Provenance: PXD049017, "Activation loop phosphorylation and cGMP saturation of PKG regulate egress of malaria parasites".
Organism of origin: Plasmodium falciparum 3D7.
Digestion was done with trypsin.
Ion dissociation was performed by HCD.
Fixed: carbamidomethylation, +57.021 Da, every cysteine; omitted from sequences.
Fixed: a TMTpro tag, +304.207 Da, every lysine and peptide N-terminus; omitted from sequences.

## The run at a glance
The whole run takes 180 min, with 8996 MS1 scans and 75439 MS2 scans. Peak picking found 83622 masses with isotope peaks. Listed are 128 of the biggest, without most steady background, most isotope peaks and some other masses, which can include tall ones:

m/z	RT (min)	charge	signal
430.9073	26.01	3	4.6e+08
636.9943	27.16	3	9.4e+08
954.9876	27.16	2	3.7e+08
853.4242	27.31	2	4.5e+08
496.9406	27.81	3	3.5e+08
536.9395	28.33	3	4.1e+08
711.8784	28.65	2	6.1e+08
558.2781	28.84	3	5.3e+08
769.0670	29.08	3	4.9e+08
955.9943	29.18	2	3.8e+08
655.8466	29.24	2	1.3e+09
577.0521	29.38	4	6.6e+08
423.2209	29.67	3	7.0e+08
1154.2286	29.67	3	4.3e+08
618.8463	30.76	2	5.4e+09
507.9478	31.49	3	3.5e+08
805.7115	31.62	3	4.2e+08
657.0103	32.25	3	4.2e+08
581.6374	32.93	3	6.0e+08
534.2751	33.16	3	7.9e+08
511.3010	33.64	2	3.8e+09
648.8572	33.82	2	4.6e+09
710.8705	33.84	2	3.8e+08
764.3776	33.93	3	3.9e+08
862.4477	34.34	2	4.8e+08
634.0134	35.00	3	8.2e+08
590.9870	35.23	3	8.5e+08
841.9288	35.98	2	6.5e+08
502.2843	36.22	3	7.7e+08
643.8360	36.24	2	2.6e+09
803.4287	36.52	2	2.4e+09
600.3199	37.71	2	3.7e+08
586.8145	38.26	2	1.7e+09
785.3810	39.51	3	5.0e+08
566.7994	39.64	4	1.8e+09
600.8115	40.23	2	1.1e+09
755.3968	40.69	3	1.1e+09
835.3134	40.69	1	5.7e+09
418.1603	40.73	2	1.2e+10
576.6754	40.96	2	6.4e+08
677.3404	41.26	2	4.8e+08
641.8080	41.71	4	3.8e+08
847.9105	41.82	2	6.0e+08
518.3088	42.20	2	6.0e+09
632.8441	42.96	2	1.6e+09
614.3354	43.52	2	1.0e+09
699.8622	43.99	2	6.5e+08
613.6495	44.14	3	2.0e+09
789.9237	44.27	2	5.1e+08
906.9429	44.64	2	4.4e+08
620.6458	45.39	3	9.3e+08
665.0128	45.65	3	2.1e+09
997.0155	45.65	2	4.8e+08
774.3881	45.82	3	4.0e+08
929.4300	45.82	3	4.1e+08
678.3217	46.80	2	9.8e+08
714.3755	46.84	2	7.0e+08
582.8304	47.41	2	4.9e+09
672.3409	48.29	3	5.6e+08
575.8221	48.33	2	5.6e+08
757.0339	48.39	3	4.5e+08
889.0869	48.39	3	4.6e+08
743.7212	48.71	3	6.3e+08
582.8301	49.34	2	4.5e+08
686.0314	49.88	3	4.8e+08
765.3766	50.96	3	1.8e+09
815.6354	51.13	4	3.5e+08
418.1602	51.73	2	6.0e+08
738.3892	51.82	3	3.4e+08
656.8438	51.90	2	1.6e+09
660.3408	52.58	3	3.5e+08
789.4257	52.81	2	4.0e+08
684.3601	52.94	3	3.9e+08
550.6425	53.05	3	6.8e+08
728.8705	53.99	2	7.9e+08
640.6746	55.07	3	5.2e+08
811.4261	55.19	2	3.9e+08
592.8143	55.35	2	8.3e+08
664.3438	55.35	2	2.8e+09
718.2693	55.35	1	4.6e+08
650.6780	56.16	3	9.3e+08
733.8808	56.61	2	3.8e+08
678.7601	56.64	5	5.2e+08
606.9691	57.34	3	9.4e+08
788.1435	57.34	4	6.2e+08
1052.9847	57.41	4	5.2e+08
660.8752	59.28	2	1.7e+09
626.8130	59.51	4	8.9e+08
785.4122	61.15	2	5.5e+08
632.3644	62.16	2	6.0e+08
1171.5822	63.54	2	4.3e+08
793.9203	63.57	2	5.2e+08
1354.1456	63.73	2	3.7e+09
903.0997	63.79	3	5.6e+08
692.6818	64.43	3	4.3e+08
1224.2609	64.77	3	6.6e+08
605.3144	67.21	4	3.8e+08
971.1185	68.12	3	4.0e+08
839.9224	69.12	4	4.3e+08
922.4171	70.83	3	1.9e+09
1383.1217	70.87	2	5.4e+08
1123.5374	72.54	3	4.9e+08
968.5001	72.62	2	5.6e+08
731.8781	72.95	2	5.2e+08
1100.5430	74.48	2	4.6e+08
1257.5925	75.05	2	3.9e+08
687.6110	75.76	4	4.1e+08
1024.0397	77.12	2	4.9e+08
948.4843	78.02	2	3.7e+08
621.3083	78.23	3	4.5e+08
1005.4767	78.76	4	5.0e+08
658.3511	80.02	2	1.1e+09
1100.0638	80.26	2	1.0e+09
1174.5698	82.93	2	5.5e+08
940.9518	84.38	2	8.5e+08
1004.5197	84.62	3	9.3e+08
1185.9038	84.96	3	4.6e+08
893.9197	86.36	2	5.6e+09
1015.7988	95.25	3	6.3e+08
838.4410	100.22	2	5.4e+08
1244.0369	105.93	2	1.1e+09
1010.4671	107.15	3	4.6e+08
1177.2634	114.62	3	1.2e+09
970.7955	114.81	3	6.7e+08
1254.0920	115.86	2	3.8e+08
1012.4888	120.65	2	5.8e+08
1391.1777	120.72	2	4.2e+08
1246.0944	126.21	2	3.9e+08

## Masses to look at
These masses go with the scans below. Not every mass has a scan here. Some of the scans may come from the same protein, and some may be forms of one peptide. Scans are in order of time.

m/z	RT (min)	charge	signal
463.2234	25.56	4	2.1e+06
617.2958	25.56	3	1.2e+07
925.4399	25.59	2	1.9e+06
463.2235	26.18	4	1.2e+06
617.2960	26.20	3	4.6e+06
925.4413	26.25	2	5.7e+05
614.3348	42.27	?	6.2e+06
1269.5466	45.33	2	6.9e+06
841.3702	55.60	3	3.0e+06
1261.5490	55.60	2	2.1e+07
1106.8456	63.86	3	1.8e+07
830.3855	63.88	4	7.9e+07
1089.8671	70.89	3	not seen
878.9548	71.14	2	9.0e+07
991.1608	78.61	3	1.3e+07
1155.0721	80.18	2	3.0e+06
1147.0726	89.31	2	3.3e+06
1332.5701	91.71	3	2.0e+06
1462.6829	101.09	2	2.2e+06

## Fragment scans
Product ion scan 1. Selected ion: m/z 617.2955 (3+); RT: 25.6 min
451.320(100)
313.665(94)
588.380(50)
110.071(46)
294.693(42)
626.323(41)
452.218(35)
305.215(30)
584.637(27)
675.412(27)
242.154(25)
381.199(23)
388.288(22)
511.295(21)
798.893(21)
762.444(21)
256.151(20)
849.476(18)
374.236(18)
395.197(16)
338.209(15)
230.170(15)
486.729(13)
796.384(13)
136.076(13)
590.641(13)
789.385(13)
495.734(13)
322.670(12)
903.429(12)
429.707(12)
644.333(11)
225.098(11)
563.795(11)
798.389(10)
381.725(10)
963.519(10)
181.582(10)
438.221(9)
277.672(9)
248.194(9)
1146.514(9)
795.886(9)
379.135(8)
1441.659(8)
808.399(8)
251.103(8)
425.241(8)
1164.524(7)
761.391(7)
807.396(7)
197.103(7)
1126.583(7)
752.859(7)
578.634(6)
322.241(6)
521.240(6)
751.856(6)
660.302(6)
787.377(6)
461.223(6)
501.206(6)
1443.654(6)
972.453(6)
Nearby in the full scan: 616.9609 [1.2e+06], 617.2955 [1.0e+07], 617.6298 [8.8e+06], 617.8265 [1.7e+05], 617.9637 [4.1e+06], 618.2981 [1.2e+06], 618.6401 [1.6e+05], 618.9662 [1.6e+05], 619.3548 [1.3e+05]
Best candidate: S[+79.9663]HDYNSSSHK
Posterior probability: 0.99
Competing matches: -
Marked peaks: 451.32 -> y(1)+, 313.67 -> b(3)-H3PO4++, 588.38 -> y(2)+, 110.07 -> imm. H, 294.69 -> y(2)++, 626.32 -> b(3)-H3PO4+, 452.22 -> b(5)-H3PO4++, 305.22 -> tag ion, 584.64 -> precursor-H3PO4+++, 675.41 -> y(3)+, 511.30 -> b(2)-H3PO4+, 762.44 -> y(4)+, 256.15 -> b(2)-H3PO4++, 849.48 -> y(5)+, 395.20 -> b(4)-H3PO4++, 338.21 -> y(3)++, 136.08 -> imm. Y, 789.39 -> b(4)-H3PO4+, 495.73 -> b(6)-H3PO4++, 903.43 -> b(5)-H3PO4+, 225.10 -> internal SH, 563.80 -> y(7)++, 381.73 -> y(4)++, 963.52 -> y(6)+, 425.24 -> y(5)++, 1164.52 -> b(8)-H3PO4+, 197.10 -> internal SH-CO, 1126.58 -> y(7)+, 501.21 -> b(5)++

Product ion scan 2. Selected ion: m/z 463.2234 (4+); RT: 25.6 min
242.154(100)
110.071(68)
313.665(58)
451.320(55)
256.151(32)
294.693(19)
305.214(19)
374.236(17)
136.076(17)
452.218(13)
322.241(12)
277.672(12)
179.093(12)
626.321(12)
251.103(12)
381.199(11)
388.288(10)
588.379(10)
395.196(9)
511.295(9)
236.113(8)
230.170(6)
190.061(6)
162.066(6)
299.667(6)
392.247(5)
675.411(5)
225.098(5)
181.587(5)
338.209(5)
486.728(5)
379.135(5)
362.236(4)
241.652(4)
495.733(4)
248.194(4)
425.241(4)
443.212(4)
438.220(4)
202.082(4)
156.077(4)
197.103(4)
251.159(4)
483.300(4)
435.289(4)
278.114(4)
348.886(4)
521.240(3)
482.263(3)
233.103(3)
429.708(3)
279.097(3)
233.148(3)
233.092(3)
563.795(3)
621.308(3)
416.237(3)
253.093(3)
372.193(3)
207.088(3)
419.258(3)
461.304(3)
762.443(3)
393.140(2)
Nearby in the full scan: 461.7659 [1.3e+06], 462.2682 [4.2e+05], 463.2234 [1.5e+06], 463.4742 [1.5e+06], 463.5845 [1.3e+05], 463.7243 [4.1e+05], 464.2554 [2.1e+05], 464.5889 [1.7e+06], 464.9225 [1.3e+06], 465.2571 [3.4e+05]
Same neutral mass as scan 1, in a different charge state and at about the same time. Recurring here: that scan's y(1)+, y(2)+, y(2)++, y(3)+, y(3)++, y(4)+, y(5)++ and y(7)++.
Best candidate: S[+79.9663]HDYNSSSHK
Posterior probability: 0.99
Competing matches: -
Marked peaks: 110.07 -> imm. H, 313.67 -> b(3)-H3PO4++, 451.32 -> y(1)+, 256.15 -> b(2)-H3PO4++, 294.69 -> y(2)++, 305.21 -> tag ion, 136.08 -> imm. Y, 452.22 -> b(5)-H3PO4++, 626.32 -> b(3)-H3PO4+, 251.10 -> internal DY-CO, 588.38 -> y(2)+, 395.20 -> b(4)-H3PO4++, 511.30 -> b(2)-H3PO4+, 675.41 -> y(3)+, 225.10 -> internal SH, 338.21 -> y(3)++, 495.73 -> b(6)-H3PO4++, 425.24 -> y(5)++, 202.08 -> internal NS, 197.10 -> internal SH-CO, 278.11 -> internal YN, 482.26 -> y(6)++, 279.10 -> internal DY, 563.80 -> y(7)++, 621.31 -> y(8)++, 416.24 -> y(5)-H2O++, 253.09 -> internal HD, 207.09 -> internal SH-H2O, 762.44 -> y(4)+, 393.14 -> internal DYN

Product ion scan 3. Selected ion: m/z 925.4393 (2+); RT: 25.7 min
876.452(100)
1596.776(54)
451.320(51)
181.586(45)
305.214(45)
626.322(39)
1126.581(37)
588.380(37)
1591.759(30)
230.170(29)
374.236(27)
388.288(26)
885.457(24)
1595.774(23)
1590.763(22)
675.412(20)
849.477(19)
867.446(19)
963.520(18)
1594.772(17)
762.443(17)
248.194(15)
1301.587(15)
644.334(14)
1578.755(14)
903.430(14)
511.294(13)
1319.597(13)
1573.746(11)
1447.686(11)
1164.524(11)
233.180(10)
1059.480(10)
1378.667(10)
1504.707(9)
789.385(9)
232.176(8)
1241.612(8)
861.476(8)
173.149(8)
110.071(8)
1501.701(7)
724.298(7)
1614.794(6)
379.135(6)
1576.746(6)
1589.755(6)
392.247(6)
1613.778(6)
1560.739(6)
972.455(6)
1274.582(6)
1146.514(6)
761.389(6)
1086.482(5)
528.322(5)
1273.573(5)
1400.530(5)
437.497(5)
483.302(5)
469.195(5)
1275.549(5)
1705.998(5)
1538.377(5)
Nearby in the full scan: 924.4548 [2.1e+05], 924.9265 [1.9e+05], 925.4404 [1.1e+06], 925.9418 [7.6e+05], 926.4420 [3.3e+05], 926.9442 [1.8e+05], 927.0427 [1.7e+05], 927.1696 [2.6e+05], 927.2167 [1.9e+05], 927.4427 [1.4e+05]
Same neutral mass as scan 2, in a different charge state and at about the same time. The peaks in common include scan 2's y(1)+, y(2)+, y(3)+ and y(4)+.
Best candidate: S[+79.9663]HDYNSSSHK
Posterior probability: 0.99
Competing matches: -
Marked peaks: 876.45 -> precursor-H3PO4++, 451.32 -> y(1)+, 305.21 -> tag ion, 626.32 -> b(3)-H3PO4+, 1126.58 -> y(7)+, 588.38 -> y(2)+, 675.41 -> y(3)+, 849.48 -> y(5)+, 963.52 -> y(6)+, 762.44 -> y(4)+, 1301.59 -> b(9)-H3PO4+, 903.43 -> b(5)-H3PO4+, 511.29 -> b(2)-H3PO4+, 1164.52 -> b(8)-H3PO4+, 1378.67 -> y(9)+, 789.39 -> b(4)-H3PO4+, 1241.61 -> y(8)+, 110.07 -> imm. H, 724.30 -> b(3)+

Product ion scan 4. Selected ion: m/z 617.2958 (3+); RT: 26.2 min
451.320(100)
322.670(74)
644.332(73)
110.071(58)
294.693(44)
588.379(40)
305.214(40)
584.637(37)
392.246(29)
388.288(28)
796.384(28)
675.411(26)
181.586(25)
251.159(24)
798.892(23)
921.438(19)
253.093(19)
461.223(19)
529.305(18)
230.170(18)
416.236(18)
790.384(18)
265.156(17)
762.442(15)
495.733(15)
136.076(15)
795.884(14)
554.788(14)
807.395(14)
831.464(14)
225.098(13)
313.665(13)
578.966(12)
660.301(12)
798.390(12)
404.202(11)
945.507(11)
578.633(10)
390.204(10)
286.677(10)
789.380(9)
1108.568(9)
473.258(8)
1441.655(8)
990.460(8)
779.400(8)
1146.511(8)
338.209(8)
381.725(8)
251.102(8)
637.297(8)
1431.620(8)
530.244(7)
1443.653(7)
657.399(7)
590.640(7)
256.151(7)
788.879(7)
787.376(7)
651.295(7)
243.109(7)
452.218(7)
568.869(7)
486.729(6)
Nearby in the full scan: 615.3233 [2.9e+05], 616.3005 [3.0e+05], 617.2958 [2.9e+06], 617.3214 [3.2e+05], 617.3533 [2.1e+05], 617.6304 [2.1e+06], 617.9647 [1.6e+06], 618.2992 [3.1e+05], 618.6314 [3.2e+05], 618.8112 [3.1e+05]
Same precursor as scan 1. A modification may sit on another residue here, which would move the fragments between the two sites. The peaks in common include that scan's y(1)+, y(2)+, y(2)++, y(3)+, y(3)++, y(4)+ and y(4)++.
Best candidate: SHDYNS[+79.9663]SSHK
Posterior probability: 0.99
Competing matches: -
Marked peaks: 451.32 -> y(1)+, 322.67 -> b(3)++, 644.33 -> b(3)+, 110.07 -> imm. H, 294.69 -> y(2)++, 588.38 -> y(2)+, 305.21 -> tag ion, 584.64 -> precursor-H3PO4+++, 392.25 -> b(1)+, 675.41 -> y(3)+, 921.44 -> b(5)+, 253.09 -> internal HD, 461.22 -> b(5)++, 529.31 -> b(2)+, 416.24 -> y(5)-H3PO4++, 265.16 -> b(2)++, 762.44 -> y(4)+, 495.73 -> b(6)-H3PO4++, 136.08 -> imm. Y, 554.79 -> y(7)-H3PO4++, 807.40 -> b(4)+, 831.46 -> y(5)-H3PO4+, 225.10 -> internal SH, 313.67 -> b(3)-H2O++, 404.20 -> b(4)++, 945.51 -> y(6)-H3PO4+, 789.38 -> b(4)-H2O+, 1108.57 -> y(7)-H3PO4+, 473.26 -> y(6)-H3PO4++, 990.46 -> b(6)-H3PO4+, 779.40 -> a(4)+, 338.21 -> y(3)++, 381.73 -> y(4)++, 657.40 -> y(3)-H2O+, 256.15 -> b(2)-H2O++, 651.30 -> b(9)-H3PO4++, 452.22 -> b(5)-H2O++

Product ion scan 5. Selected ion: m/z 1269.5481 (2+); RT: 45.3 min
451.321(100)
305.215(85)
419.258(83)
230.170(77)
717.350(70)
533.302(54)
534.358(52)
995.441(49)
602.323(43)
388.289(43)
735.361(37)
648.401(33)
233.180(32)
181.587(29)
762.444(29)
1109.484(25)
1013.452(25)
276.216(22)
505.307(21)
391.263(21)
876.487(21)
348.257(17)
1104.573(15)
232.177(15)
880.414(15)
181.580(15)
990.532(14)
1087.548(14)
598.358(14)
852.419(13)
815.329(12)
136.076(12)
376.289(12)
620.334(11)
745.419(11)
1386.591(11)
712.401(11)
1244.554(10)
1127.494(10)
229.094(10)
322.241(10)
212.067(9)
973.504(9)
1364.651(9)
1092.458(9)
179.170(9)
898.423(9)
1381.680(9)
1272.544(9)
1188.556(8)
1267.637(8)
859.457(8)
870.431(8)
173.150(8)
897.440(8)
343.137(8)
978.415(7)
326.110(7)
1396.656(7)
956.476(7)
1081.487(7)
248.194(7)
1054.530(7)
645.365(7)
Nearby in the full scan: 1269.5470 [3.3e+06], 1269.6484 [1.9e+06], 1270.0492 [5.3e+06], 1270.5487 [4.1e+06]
Best candidate: NNS[+79.9663]DYDNYNNNNNM[+15.9949]K
Posterior probability: 0.80
Competing matches: NNSDYDNY[+79.9663]NNNNNM[+15.9949]K - 0.20
Marked peaks, assuming the first: 451.32 -> y(1)+, 305.22 -> tag ion, 419.26 -> b(1)+, 717.35 -> b(4)-H3PO4+, 533.30 -> b(2)+, 534.36 -> y(2)-CH4SO+, 995.44 -> b(6)-H3PO4+, 602.32 -> b(3)-H3PO4+, 648.40 -> y(3)-CH4SO+, 762.44 -> y(4)-CH4SO+, 1109.48 -> b(7)-H3PO4+, 505.31 -> a(2)+, 391.26 -> a(1)+, 876.49 -> y(5)-CH4SO+, 1104.57 -> y(7)-CH4SO+, 880.41 -> b(5)-H3PO4+, 990.53 -> y(6)-CH4SO+, 598.36 -> y(2)+, 815.33 -> b(4)+, 136.08 -> imm. Y, 1386.59 -> b(9)-H3PO4+, 712.40 -> y(3)+, 229.09 -> internal NN, 1381.68 -> y(9)-CH4SO+, 1272.54 -> b(8)-H3PO4+, 1267.64 -> y(8)-CH4SO+, 343.14 -> internal NNN, 1054.53 -> y(6)+

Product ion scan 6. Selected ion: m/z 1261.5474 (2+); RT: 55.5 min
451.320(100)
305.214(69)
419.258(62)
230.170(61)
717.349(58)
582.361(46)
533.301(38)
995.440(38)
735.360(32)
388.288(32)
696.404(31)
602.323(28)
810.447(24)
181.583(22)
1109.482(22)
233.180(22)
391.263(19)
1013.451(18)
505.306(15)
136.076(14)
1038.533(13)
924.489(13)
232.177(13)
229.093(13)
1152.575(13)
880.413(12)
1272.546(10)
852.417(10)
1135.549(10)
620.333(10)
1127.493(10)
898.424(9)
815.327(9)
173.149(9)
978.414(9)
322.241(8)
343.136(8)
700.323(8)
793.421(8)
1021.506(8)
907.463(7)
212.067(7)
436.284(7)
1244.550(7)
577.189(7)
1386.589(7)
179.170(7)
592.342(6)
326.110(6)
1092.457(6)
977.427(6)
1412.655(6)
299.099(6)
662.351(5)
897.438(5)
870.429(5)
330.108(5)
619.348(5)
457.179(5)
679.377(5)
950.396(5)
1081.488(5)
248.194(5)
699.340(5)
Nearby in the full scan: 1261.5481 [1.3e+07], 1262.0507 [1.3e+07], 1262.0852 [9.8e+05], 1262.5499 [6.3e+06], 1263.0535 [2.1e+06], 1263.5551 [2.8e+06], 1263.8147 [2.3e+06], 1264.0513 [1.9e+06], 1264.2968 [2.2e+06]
Best candidate: NNS[+79.9663]DYDNYNNNNNMK
Posterior probability: 0.98
Competing matches: -
Marked peaks: 451.32 -> y(1)+, 305.21 -> tag ion, 419.26 -> b(1)+, 717.35 -> b(4)-H3PO4+, 582.36 -> y(2)+, 533.30 -> b(2)+, 995.44 -> b(6)-H3PO4+, 696.40 -> y(3)+, 602.32 -> b(3)-H3PO4+, 810.45 -> y(4)+, 1109.48 -> b(7)-H3PO4+, 391.26 -> a(1)+, 505.31 -> a(2)+, 136.08 -> imm. Y, 1038.53 -> y(6)+, 924.49 -> y(5)+, 229.09 -> internal NN, 1152.58 -> y(7)+, 880.41 -> b(5)-H3PO4+, 1272.55 -> b(8)-H3PO4+, 1135.55 -> y(7)-NH3+, 815.33 -> b(4)+, 343.14 -> internal NNN, 793.42 -> y(4)-NH3+, 1021.51 -> y(6)-NH3+, 907.46 -> y(5)-NH3+, 1386.59 -> b(9)-H3PO4+, 1412.66 -> y(9)-NH3+, 457.18 -> internal NNNN, 679.38 -> y(3)-NH3+

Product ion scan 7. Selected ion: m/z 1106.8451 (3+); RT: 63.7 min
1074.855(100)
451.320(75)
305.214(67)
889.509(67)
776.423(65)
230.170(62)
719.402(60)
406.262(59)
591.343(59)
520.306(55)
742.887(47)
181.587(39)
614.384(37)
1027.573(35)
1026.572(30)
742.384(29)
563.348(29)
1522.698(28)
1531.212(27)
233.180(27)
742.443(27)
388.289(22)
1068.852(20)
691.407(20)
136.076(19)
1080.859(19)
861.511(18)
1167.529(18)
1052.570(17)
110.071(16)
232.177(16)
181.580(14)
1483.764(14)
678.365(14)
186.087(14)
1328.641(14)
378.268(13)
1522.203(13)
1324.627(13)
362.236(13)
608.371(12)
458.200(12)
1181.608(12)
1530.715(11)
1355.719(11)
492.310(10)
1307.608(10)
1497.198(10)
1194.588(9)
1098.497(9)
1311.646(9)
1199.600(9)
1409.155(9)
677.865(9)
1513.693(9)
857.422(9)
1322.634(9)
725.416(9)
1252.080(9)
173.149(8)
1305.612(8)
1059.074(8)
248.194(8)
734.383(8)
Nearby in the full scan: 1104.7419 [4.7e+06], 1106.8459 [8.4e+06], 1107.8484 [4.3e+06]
Best candidate: TNAQGIYEES[+79.9663]ENDEGRDHFQYK
Posterior probability: 0.99
Competing matches: -
Marked peaks: 451.32 -> y(1)+, 305.21 -> tag ion, 889.51 -> b(6)+, 776.42 -> b(5)+, 719.40 -> b(4)+, 406.26 -> b(1)+, 591.34 -> b(3)+, 520.31 -> b(2)+, 742.89 -> y(9)++ isotope, 614.38 -> y(2)+, 1027.57 -> y(5)+ isotope, 1026.57 -> y(5)+, 742.38 -> y(9)++, 563.35 -> a(3)+, 742.44 -> y(3)+, 691.41 -> a(4)+, 136.08 -> imm. Y, 861.51 -> a(6)+, 1052.57 -> b(7)+, 110.07 -> imm. H, 1483.76 -> y(9)+, 678.37 -> y(8)++ isotope, 186.09 -> internal NA, 378.27 -> a(1)+, 458.20 -> internal DEGR, 1181.61 -> b(8)+, 492.31 -> a(2)+, 677.87 -> y(8)++, 725.42 -> y(3)-NH3+

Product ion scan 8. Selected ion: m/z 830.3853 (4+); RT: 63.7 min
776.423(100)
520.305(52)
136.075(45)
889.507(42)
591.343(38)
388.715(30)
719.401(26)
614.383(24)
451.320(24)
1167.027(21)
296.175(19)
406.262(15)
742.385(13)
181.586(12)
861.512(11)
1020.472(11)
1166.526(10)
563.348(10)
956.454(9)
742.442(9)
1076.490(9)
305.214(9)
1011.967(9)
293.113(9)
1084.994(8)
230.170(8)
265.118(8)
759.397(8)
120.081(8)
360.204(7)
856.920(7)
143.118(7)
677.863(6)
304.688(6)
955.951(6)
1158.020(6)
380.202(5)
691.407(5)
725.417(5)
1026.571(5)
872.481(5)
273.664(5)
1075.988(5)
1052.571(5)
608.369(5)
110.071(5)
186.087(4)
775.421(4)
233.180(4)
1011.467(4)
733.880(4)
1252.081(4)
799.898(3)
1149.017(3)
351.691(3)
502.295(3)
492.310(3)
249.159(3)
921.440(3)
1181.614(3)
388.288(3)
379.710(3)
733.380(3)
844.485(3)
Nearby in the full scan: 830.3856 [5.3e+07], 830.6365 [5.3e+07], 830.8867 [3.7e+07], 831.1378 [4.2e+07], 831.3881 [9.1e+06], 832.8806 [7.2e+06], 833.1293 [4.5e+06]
Same neutral mass as scan 7, at another charge and at about the same time. The peaks in common include that scan's b(7)+, b(8)+, y(1)+, y(2)+, y(3)+, y(5)+, y(8)++ and y(9)++.
Best candidate: TNAQGIYEES[+79.9663]ENDEGRDHFQYK
Posterior probability: 0.99
Competing matches: -
Marked peaks: 776.42 -> b(5)+, 520.31 -> b(2)+, 136.08 -> imm. Y, 889.51 -> b(6)+, 591.34 -> b(3)+, 719.40 -> b(4)+, 614.38 -> y(2)+, 451.32 -> y(1)+, 1167.03 -> b(18)-H3PO4++ isotope, 406.26 -> b(1)+, 742.39 -> y(9)++, 861.51 -> a(6)+, 1020.47 -> y(14)-H3PO4++, 1166.53 -> b(18)-H3PO4++, 563.35 -> a(3)+, 956.45 -> y(13)-H3PO4++ isotope, 742.44 -> y(3)+, 305.21 -> tag ion, 293.11 -> internal YE, 1084.99 -> y(15)-H3PO4++, 265.12 -> internal YE-CO, 759.40 -> b(5)-NH3+, 120.08 -> imm. F, 856.92 -> y(11)++, 677.86 -> y(8)++, 955.95 -> y(13)-H3PO4++, 691.41 -> a(4)+, 725.42 -> y(3)-NH3+, 1026.57 -> y(5)+, 872.48 -> b(6)-NH3+, 1052.57 -> b(7)+, 110.07 -> imm. H, 186.09 -> internal NA, 733.88 -> y(9)-H2O++ isotope, 799.90 -> y(10)++, 502.30 -> b(2)-H2O+, 492.31 -> a(2)+, 921.44 -> y(12)++, 1181.61 -> b(8)+, 733.38 -> y(9)-H2O++

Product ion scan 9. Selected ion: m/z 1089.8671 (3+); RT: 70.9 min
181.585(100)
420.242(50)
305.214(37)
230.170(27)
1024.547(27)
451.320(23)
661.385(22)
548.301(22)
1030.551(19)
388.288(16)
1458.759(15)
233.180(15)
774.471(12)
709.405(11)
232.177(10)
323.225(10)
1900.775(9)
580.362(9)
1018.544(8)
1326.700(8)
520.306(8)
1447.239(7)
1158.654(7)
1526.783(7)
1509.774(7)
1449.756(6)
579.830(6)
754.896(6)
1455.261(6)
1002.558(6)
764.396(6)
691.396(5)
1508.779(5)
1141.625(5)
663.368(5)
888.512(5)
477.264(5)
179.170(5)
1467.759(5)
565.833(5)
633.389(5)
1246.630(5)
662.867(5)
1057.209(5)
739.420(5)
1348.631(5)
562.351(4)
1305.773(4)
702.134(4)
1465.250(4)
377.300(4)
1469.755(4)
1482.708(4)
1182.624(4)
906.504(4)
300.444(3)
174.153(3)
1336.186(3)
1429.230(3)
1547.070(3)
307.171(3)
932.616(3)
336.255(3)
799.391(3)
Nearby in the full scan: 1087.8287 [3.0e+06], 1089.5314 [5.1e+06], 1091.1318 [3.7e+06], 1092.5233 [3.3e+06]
Best candidate: unidentified

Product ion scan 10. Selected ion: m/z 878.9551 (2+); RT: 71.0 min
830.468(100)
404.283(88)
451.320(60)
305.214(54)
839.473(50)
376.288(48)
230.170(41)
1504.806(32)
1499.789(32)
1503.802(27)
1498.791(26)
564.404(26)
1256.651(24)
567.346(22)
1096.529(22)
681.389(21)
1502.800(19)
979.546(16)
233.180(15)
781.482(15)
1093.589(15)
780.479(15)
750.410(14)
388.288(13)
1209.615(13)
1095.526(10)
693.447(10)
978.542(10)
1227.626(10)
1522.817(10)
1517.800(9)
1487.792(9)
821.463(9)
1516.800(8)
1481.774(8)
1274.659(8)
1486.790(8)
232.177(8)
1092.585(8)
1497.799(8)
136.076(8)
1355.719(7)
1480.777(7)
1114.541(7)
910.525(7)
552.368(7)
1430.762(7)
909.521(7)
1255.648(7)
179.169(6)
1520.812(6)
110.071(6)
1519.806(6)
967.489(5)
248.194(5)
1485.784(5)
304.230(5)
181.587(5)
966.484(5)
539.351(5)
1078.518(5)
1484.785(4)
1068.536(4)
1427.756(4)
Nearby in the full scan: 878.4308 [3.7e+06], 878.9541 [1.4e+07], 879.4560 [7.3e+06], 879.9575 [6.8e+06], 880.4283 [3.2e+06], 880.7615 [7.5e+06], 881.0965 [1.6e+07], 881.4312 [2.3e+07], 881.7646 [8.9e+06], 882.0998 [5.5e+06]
Best candidate: VYNS[+79.9663]ESELK
Posterior probability: 0.99
Competing matches: -
Marked peaks: 404.28 -> b(1)+, 451.32 -> y(1)+, 305.21 -> tag ion, 376.29 -> a(1)+, 564.40 -> y(2)+, 567.35 -> b(2)+, 681.39 -> b(3)+, 781.48 -> y(4)+ isotope, 780.48 -> y(4)+, 750.41 -> b(4)-H3PO4+, 1095.53 -> b(7)-H3PO4+, 693.45 -> y(3)+, 978.54 -> y(6)-H3PO4+, 1092.59 -> y(7)-H3PO4+, 136.08 -> imm. Y, 910.53 -> y(5)+ isotope, 909.52 -> y(5)+, 1255.65 -> y(8)-H3PO4+, 967.49 -> b(6)-H3PO4+ isotope, 966.48 -> b(6)-H3PO4+, 539.35 -> a(2)+

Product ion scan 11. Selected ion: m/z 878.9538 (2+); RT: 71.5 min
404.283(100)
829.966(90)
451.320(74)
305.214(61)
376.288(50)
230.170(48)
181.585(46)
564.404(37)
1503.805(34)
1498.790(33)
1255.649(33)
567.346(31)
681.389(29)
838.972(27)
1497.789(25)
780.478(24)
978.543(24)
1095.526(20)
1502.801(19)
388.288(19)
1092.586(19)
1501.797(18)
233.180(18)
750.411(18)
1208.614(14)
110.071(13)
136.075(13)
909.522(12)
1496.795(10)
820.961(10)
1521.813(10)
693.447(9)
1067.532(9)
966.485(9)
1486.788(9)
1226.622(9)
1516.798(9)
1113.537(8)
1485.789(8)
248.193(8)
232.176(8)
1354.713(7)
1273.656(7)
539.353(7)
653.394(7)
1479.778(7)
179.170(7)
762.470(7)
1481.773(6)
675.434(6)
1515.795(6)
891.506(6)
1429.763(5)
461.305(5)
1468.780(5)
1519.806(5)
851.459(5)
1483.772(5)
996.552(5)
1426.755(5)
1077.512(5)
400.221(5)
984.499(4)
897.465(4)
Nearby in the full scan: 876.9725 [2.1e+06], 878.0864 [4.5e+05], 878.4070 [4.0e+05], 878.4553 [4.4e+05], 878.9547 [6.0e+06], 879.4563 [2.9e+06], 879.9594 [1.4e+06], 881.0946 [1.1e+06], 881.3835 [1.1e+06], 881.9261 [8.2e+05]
Same precursor as scan 10 and at about the same time. Shared peaks include scan 10's b(1)+, b(2)+, b(3)+, y(1)+, y(2)+, y(3)+, y(4)+ and y(5)+.
Best candidate: VYNS[+79.9663]ESELK
Posterior probability: 0.90
Competing matches: VYNSES[+79.9663]ELK - 0.05
Marked peaks, assuming the first: 404.28 -> b(1)+, 829.97 -> precursor-H3PO4++, 451.32 -> y(1)+, 305.21 -> tag ion, 376.29 -> a(1)+, 564.40 -> y(2)+, 1255.65 -> y(8)-H3PO4+, 567.35 -> b(2)+, 681.39 -> b(3)+, 780.48 -> y(4)+, 978.54 -> y(6)-H3PO4+, 1095.53 -> b(7)-H3PO4+, 1092.59 -> y(7)-H3PO4+, 750.41 -> b(4)-H3PO4+, 1208.61 -> b(8)-H3PO4+, 136.08 -> imm. Y, 909.52 -> y(5)+, 693.45 -> y(3)+, 966.49 -> b(6)-H3PO4+, 539.35 -> a(2)+, 653.39 -> a(3)+, 762.47 -> y(4)-H2O+, 675.43 -> y(3)-H2O+, 891.51 -> y(5)-H2O+

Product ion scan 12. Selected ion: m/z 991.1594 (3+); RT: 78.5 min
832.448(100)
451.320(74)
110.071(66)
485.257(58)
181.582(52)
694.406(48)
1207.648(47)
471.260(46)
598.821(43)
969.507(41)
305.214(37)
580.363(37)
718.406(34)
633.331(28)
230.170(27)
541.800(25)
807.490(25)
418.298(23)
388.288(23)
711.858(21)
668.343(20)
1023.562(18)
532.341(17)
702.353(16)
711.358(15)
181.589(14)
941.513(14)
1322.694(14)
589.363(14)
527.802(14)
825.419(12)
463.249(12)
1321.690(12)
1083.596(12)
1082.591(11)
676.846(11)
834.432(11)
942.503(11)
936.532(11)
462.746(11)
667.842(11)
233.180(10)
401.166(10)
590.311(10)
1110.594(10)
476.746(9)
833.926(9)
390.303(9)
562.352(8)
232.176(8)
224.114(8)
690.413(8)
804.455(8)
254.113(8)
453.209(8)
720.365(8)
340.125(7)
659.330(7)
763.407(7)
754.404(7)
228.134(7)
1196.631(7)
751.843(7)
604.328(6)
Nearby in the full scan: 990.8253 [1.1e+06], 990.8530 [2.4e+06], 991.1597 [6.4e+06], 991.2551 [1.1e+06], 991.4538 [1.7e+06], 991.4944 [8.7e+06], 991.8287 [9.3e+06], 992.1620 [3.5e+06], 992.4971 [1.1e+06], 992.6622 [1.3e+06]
Best candidate: LNGENHLNS[+79.9663]SSINPSSELNEK
Posterior probability: 0.90
Competing matches: LNGENHLNSS[+79.9663]SINPSSELNEK - 0.10
Marked peaks, assuming the first: 832.45 -> b(5)+, 451.32 -> y(1)+, 110.07 -> imm. H, 485.26 -> b(6)++, 694.41 -> y(3)+, 1207.65 -> y(8)+, 598.82 -> b(8)++, 969.51 -> b(6)+, 305.21 -> tag ion, 580.36 -> y(2)+, 718.41 -> b(4)+, 633.33 -> b(9)-H3PO4++, 541.80 -> b(7)++, 807.49 -> y(4)+, 418.30 -> b(1)+, 1023.56 -> y(6)+, 532.34 -> b(2)+, 941.51 -> a(6)+, 1322.69 -> y(9)+ isotope, 589.36 -> b(3)+, 1321.69 -> y(9)+, 1083.60 -> b(7)+ isotope, 1082.59 -> b(7)+, 676.85 -> b(10)-H3PO4++, 834.43 -> b(13)-H3PO4++ isotope, 936.53 -> y(5)+, 401.17 -> internal PSSE, 590.31 -> b(8)-NH3++, 1110.59 -> y(7)+, 476.75 -> b(6)-NH3++, 833.93 -> b(13)-H3PO4++, 390.30 -> a(1)+, 562.35 -> y(2)-H2O+, 690.41 -> a(4)+, 804.46 -> a(5)+, 720.37 -> b(11)-H3PO4++, 228.13 -> internal LN, 1196.63 -> b(8)+, 604.33 -> y(8)++

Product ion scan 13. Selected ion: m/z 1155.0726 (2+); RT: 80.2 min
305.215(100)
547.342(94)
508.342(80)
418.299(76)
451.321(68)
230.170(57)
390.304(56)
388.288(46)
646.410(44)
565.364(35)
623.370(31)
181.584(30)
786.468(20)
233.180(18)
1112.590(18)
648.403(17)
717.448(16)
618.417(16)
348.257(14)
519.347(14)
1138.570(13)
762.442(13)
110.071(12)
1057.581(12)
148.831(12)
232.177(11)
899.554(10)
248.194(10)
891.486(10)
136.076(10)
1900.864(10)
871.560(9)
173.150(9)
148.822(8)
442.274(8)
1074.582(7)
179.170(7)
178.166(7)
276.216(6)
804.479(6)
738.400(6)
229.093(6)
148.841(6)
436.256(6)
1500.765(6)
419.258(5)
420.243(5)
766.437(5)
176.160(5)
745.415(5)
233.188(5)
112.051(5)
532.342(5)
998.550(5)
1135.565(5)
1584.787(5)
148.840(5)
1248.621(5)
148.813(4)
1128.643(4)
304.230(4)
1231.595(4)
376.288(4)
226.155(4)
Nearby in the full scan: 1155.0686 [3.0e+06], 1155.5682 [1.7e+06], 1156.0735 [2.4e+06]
Best candidate: IEVAS[+79.9663]LNNEENM[+15.9949]NK
Posterior probability: 0.99
Competing matches: -
Marked peaks: 305.22 -> tag ion, 547.34 -> b(2)+, 418.30 -> b(1)+, 451.32 -> y(1)+, 390.30 -> a(1)+, 646.41 -> b(3)+, 565.36 -> y(2)+, 786.47 -> b(5)-H3PO4+, 648.40 -> y(3)-CH4SO+, 717.45 -> b(4)+, 618.42 -> a(3)+, 519.35 -> a(2)+, 762.44 -> y(4)-CH4SO+, 899.55 -> b(6)-H3PO4+, 891.49 -> y(5)-CH4SO+, 1248.62 -> y(8)-CH4SO+

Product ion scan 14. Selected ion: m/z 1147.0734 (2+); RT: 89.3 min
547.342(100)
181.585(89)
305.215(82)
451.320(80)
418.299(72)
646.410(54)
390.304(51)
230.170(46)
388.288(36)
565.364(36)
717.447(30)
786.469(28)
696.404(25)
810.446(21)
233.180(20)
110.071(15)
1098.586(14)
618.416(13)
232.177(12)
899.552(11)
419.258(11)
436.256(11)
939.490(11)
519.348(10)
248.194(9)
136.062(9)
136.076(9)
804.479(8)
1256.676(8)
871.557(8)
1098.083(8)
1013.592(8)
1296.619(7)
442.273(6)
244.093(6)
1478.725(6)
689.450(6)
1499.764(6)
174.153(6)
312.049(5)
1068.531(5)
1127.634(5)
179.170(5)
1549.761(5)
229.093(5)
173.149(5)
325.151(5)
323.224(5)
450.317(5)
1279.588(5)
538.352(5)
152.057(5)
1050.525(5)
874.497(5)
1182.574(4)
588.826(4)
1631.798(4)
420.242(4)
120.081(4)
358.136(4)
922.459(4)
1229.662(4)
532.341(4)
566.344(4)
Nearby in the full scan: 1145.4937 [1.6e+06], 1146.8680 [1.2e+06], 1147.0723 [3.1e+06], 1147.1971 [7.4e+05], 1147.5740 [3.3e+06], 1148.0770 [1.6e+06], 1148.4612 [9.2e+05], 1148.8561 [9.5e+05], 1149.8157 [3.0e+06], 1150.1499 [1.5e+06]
Compared with scan 13, this peptide measures about 16.00 Da lighter. Shared peaks include scan 13's b(1)+, b(2)+, b(3)+, b(4)+, y(1)+ and y(2)+.
Best candidate: IEVAS[+79.9663]LNNEENMNK
Posterior probability: 0.99
Competing matches: -
Marked peaks: 547.34 -> b(2)+, 305.22 -> tag ion, 451.32 -> y(1)+, 418.30 -> b(1)+, 646.41 -> b(3)+, 390.30 -> a(1)+, 565.36 -> y(2)+, 717.45 -> b(4)+, 786.47 -> b(5)-H3PO4+, 696.40 -> y(3)+, 810.45 -> y(4)+, 1098.59 -> precursor-H3PO4++ isotope, 618.42 -> a(3)+, 899.55 -> b(6)-H3PO4+, 939.49 -> y(5)+, 519.35 -> a(2)+, 1256.68 -> b(9)-H3PO4+, 1098.08 -> precursor-H3PO4++, 1013.59 -> b(7)-H3PO4+, 1296.62 -> y(8)+, 244.09 -> internal NE, 1478.73 -> y(10)-H3PO4+, 689.45 -> a(4)+, 1499.76 -> b(11)-H3PO4+, 1068.53 -> y(6)+, 1127.63 -> b(8)-H3PO4+, 1549.76 -> y(11)-H3PO4+, 229.09 -> internal NN, 1279.59 -> y(8)-NH3+, 1050.53 -> y(6)-H2O+, 1182.57 -> y(7)+, 358.14 -> internal NNE, 922.46 -> y(5)-NH3+

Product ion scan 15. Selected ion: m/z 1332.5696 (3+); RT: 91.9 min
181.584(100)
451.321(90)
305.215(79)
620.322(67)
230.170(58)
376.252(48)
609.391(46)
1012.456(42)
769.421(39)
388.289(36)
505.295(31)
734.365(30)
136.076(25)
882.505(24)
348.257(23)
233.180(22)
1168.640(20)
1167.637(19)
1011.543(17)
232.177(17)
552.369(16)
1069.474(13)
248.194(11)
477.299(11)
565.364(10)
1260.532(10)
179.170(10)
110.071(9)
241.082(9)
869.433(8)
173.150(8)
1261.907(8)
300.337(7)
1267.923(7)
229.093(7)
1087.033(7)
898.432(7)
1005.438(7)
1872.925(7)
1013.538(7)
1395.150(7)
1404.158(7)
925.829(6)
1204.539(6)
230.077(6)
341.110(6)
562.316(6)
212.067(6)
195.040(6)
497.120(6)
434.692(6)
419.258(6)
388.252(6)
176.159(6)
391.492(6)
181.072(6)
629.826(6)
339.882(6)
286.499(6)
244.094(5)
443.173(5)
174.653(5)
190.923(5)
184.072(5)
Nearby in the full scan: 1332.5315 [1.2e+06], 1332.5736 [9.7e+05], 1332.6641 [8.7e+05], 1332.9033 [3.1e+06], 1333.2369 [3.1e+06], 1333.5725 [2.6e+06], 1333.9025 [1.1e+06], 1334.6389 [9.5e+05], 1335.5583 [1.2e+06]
Best candidate: AEDNYDGYNS[+79.9663]SGS[+79.9663]RYNNINDDGVELCGTK
Posterior probability: 0.20
Competing matches: AEDNYDGYNS[+79.9663]S[+79.9663]GSRYNNINDDGVELCGTK - 0.20; AEDNYDGYNSS[+79.9663]GS[+79.9663]RYNNINDDGVELCGTK - 0.10; AEDNYDGY[+79.9663]NS[+79.9663]SGSRYNNINDDGVELCGTK - 0.10; other - 0.40
Marked peaks, assuming the first: 451.32 -> y(1)+, 305.22 -> tag ion, 620.32 -> b(3)+, 376.25 -> b(1)+, 609.39 -> y(3)+, 1012.46 -> b(6)+, 769.42 -> y(4)+, 505.30 -> b(2)+, 734.37 -> b(4)+, 136.08 -> imm. Y, 882.51 -> y(5)+, 348.26 -> a(1)+, 1168.64 -> y(8)+ isotope, 1167.64 -> y(8)+, 1011.54 -> y(6)+, 552.37 -> y(2)+, 1069.47 -> b(7)+, 477.30 -> a(2)+, 229.09 -> internal NN, 230.08 -> internal DN

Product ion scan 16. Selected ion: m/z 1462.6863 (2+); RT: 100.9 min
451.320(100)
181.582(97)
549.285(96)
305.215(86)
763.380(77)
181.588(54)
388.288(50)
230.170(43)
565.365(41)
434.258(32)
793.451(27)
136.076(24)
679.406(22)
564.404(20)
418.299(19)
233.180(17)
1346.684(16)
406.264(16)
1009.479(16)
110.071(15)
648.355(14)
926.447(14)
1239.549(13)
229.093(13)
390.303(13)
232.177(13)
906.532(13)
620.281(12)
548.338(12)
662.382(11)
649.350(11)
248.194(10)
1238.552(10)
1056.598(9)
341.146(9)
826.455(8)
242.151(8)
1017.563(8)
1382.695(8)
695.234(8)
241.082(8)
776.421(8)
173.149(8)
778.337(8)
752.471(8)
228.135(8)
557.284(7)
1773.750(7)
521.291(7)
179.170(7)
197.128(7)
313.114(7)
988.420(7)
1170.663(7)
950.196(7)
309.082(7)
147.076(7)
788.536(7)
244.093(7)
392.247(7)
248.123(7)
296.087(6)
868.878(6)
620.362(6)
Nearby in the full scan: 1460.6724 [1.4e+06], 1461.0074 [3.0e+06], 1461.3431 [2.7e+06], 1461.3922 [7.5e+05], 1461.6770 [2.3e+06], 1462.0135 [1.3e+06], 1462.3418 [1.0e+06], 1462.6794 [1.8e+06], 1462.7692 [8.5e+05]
Best candidate: EDVDYT[+79.9663]NDYYNIQLNNNK at M+1
Posterior probability: 0.75
Competing matches: EDVDYTNDY[+79.9663]YNIQLNNNK at M+1 - 0.15; EDVDYTNDYY[+79.9663]NIQLNNNK at M+1 - 0.05
Marked peaks, assuming the first: 451.32 -> y(1)+, 549.29 -> b(2)+, 305.22 -> tag ion, 763.38 -> b(4)+, 565.37 -> y(2)+, 434.26 -> b(1)+, 793.45 -> y(4)+, 136.08 -> imm. Y, 679.41 -> y(3)+, 406.26 -> a(1)+, 1009.48 -> b(6)-H3PO4+, 648.36 -> b(3)+, 926.45 -> b(5)+, 1239.55 -> b(8)-H3PO4+ isotope, 229.09 -> internal NN, 906.53 -> y(5)+, 548.34 -> y(2)-NH3+, 662.38 -> y(3)-NH3+, 1238.55 -> b(8)-H3PO4+, 242.15 -> internal IQ, 1017.56 -> y(6)-NH3+, 776.42 -> y(4)-NH3+, 228.14 -> internal NI, 521.29 -> a(2)+, 620.36 -> a(3)+

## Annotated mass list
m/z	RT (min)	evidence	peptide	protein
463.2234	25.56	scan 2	S[+79.9663]HDYNSSSHK	PK4
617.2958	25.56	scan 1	S[+79.9663]HDYNSSSHK	PK4
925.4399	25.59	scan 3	S[+79.9663]HDYNSSSHK	PK4
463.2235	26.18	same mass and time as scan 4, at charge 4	SHDYNS[+79.9663]SSHK	PK4
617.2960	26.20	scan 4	SHDYNS[+79.9663]SSHK	PK4
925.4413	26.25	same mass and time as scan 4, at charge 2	SHDYNS[+79.9663]SSHK	PK4
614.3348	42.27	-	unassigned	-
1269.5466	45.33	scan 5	NNS[+79.9663]DYDNYNNNNNM[+15.9949]K (site uncertain)	PK4
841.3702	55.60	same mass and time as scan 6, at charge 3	NNS[+79.9663]DYDNYNNNNNMK	PK4
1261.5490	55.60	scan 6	NNS[+79.9663]DYDNYNNNNNMK	PK4
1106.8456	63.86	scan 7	TNAQGIYEES[+79.9663]ENDEGRDHFQYK	PK4
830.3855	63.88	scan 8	TNAQGIYEES[+79.9663]ENDEGRDHFQYK	PK4
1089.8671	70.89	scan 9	unassigned	-
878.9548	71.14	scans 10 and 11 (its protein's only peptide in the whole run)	VYNS[+79.9663]ESELK	Splicing factor Cactin (Q8IAN8) (rests on one peptide)
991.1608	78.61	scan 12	LNGENHLNS[+79.9663]SSINPSSELNEK (site uncertain)	Uncharacterized protein (A0A5K1K8Z5)
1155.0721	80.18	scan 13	IEVAS[+79.9663]LNNEENM[+15.9949]NK	PK4
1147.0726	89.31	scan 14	IEVAS[+79.9663]LNNEENMNK	PK4
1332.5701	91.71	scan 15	AEDNYDGYNS[+79.9663]SGS[+79.9663]RYNNINDDGVELCGTK (only a guess)	PK4, if the peptide is right
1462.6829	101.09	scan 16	EDVDYT[+79.9663]NDYYNIQLNNNK at M+1 (site uncertain)	PK4

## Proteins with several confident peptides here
- Scans 1, 2, 3, 4, 5, 6, 7, 8, 13, 14 and 16: 5 peptides of Eukaryotic translation initiation factor 2-alpha kinase PK4 (PK4, C6KTB8). These scans cover residues 933-946, 2020-2034, 2070-2087, 2354-2363 and 2386-2407 of its 3072 residues. Scan 15 may belong here too.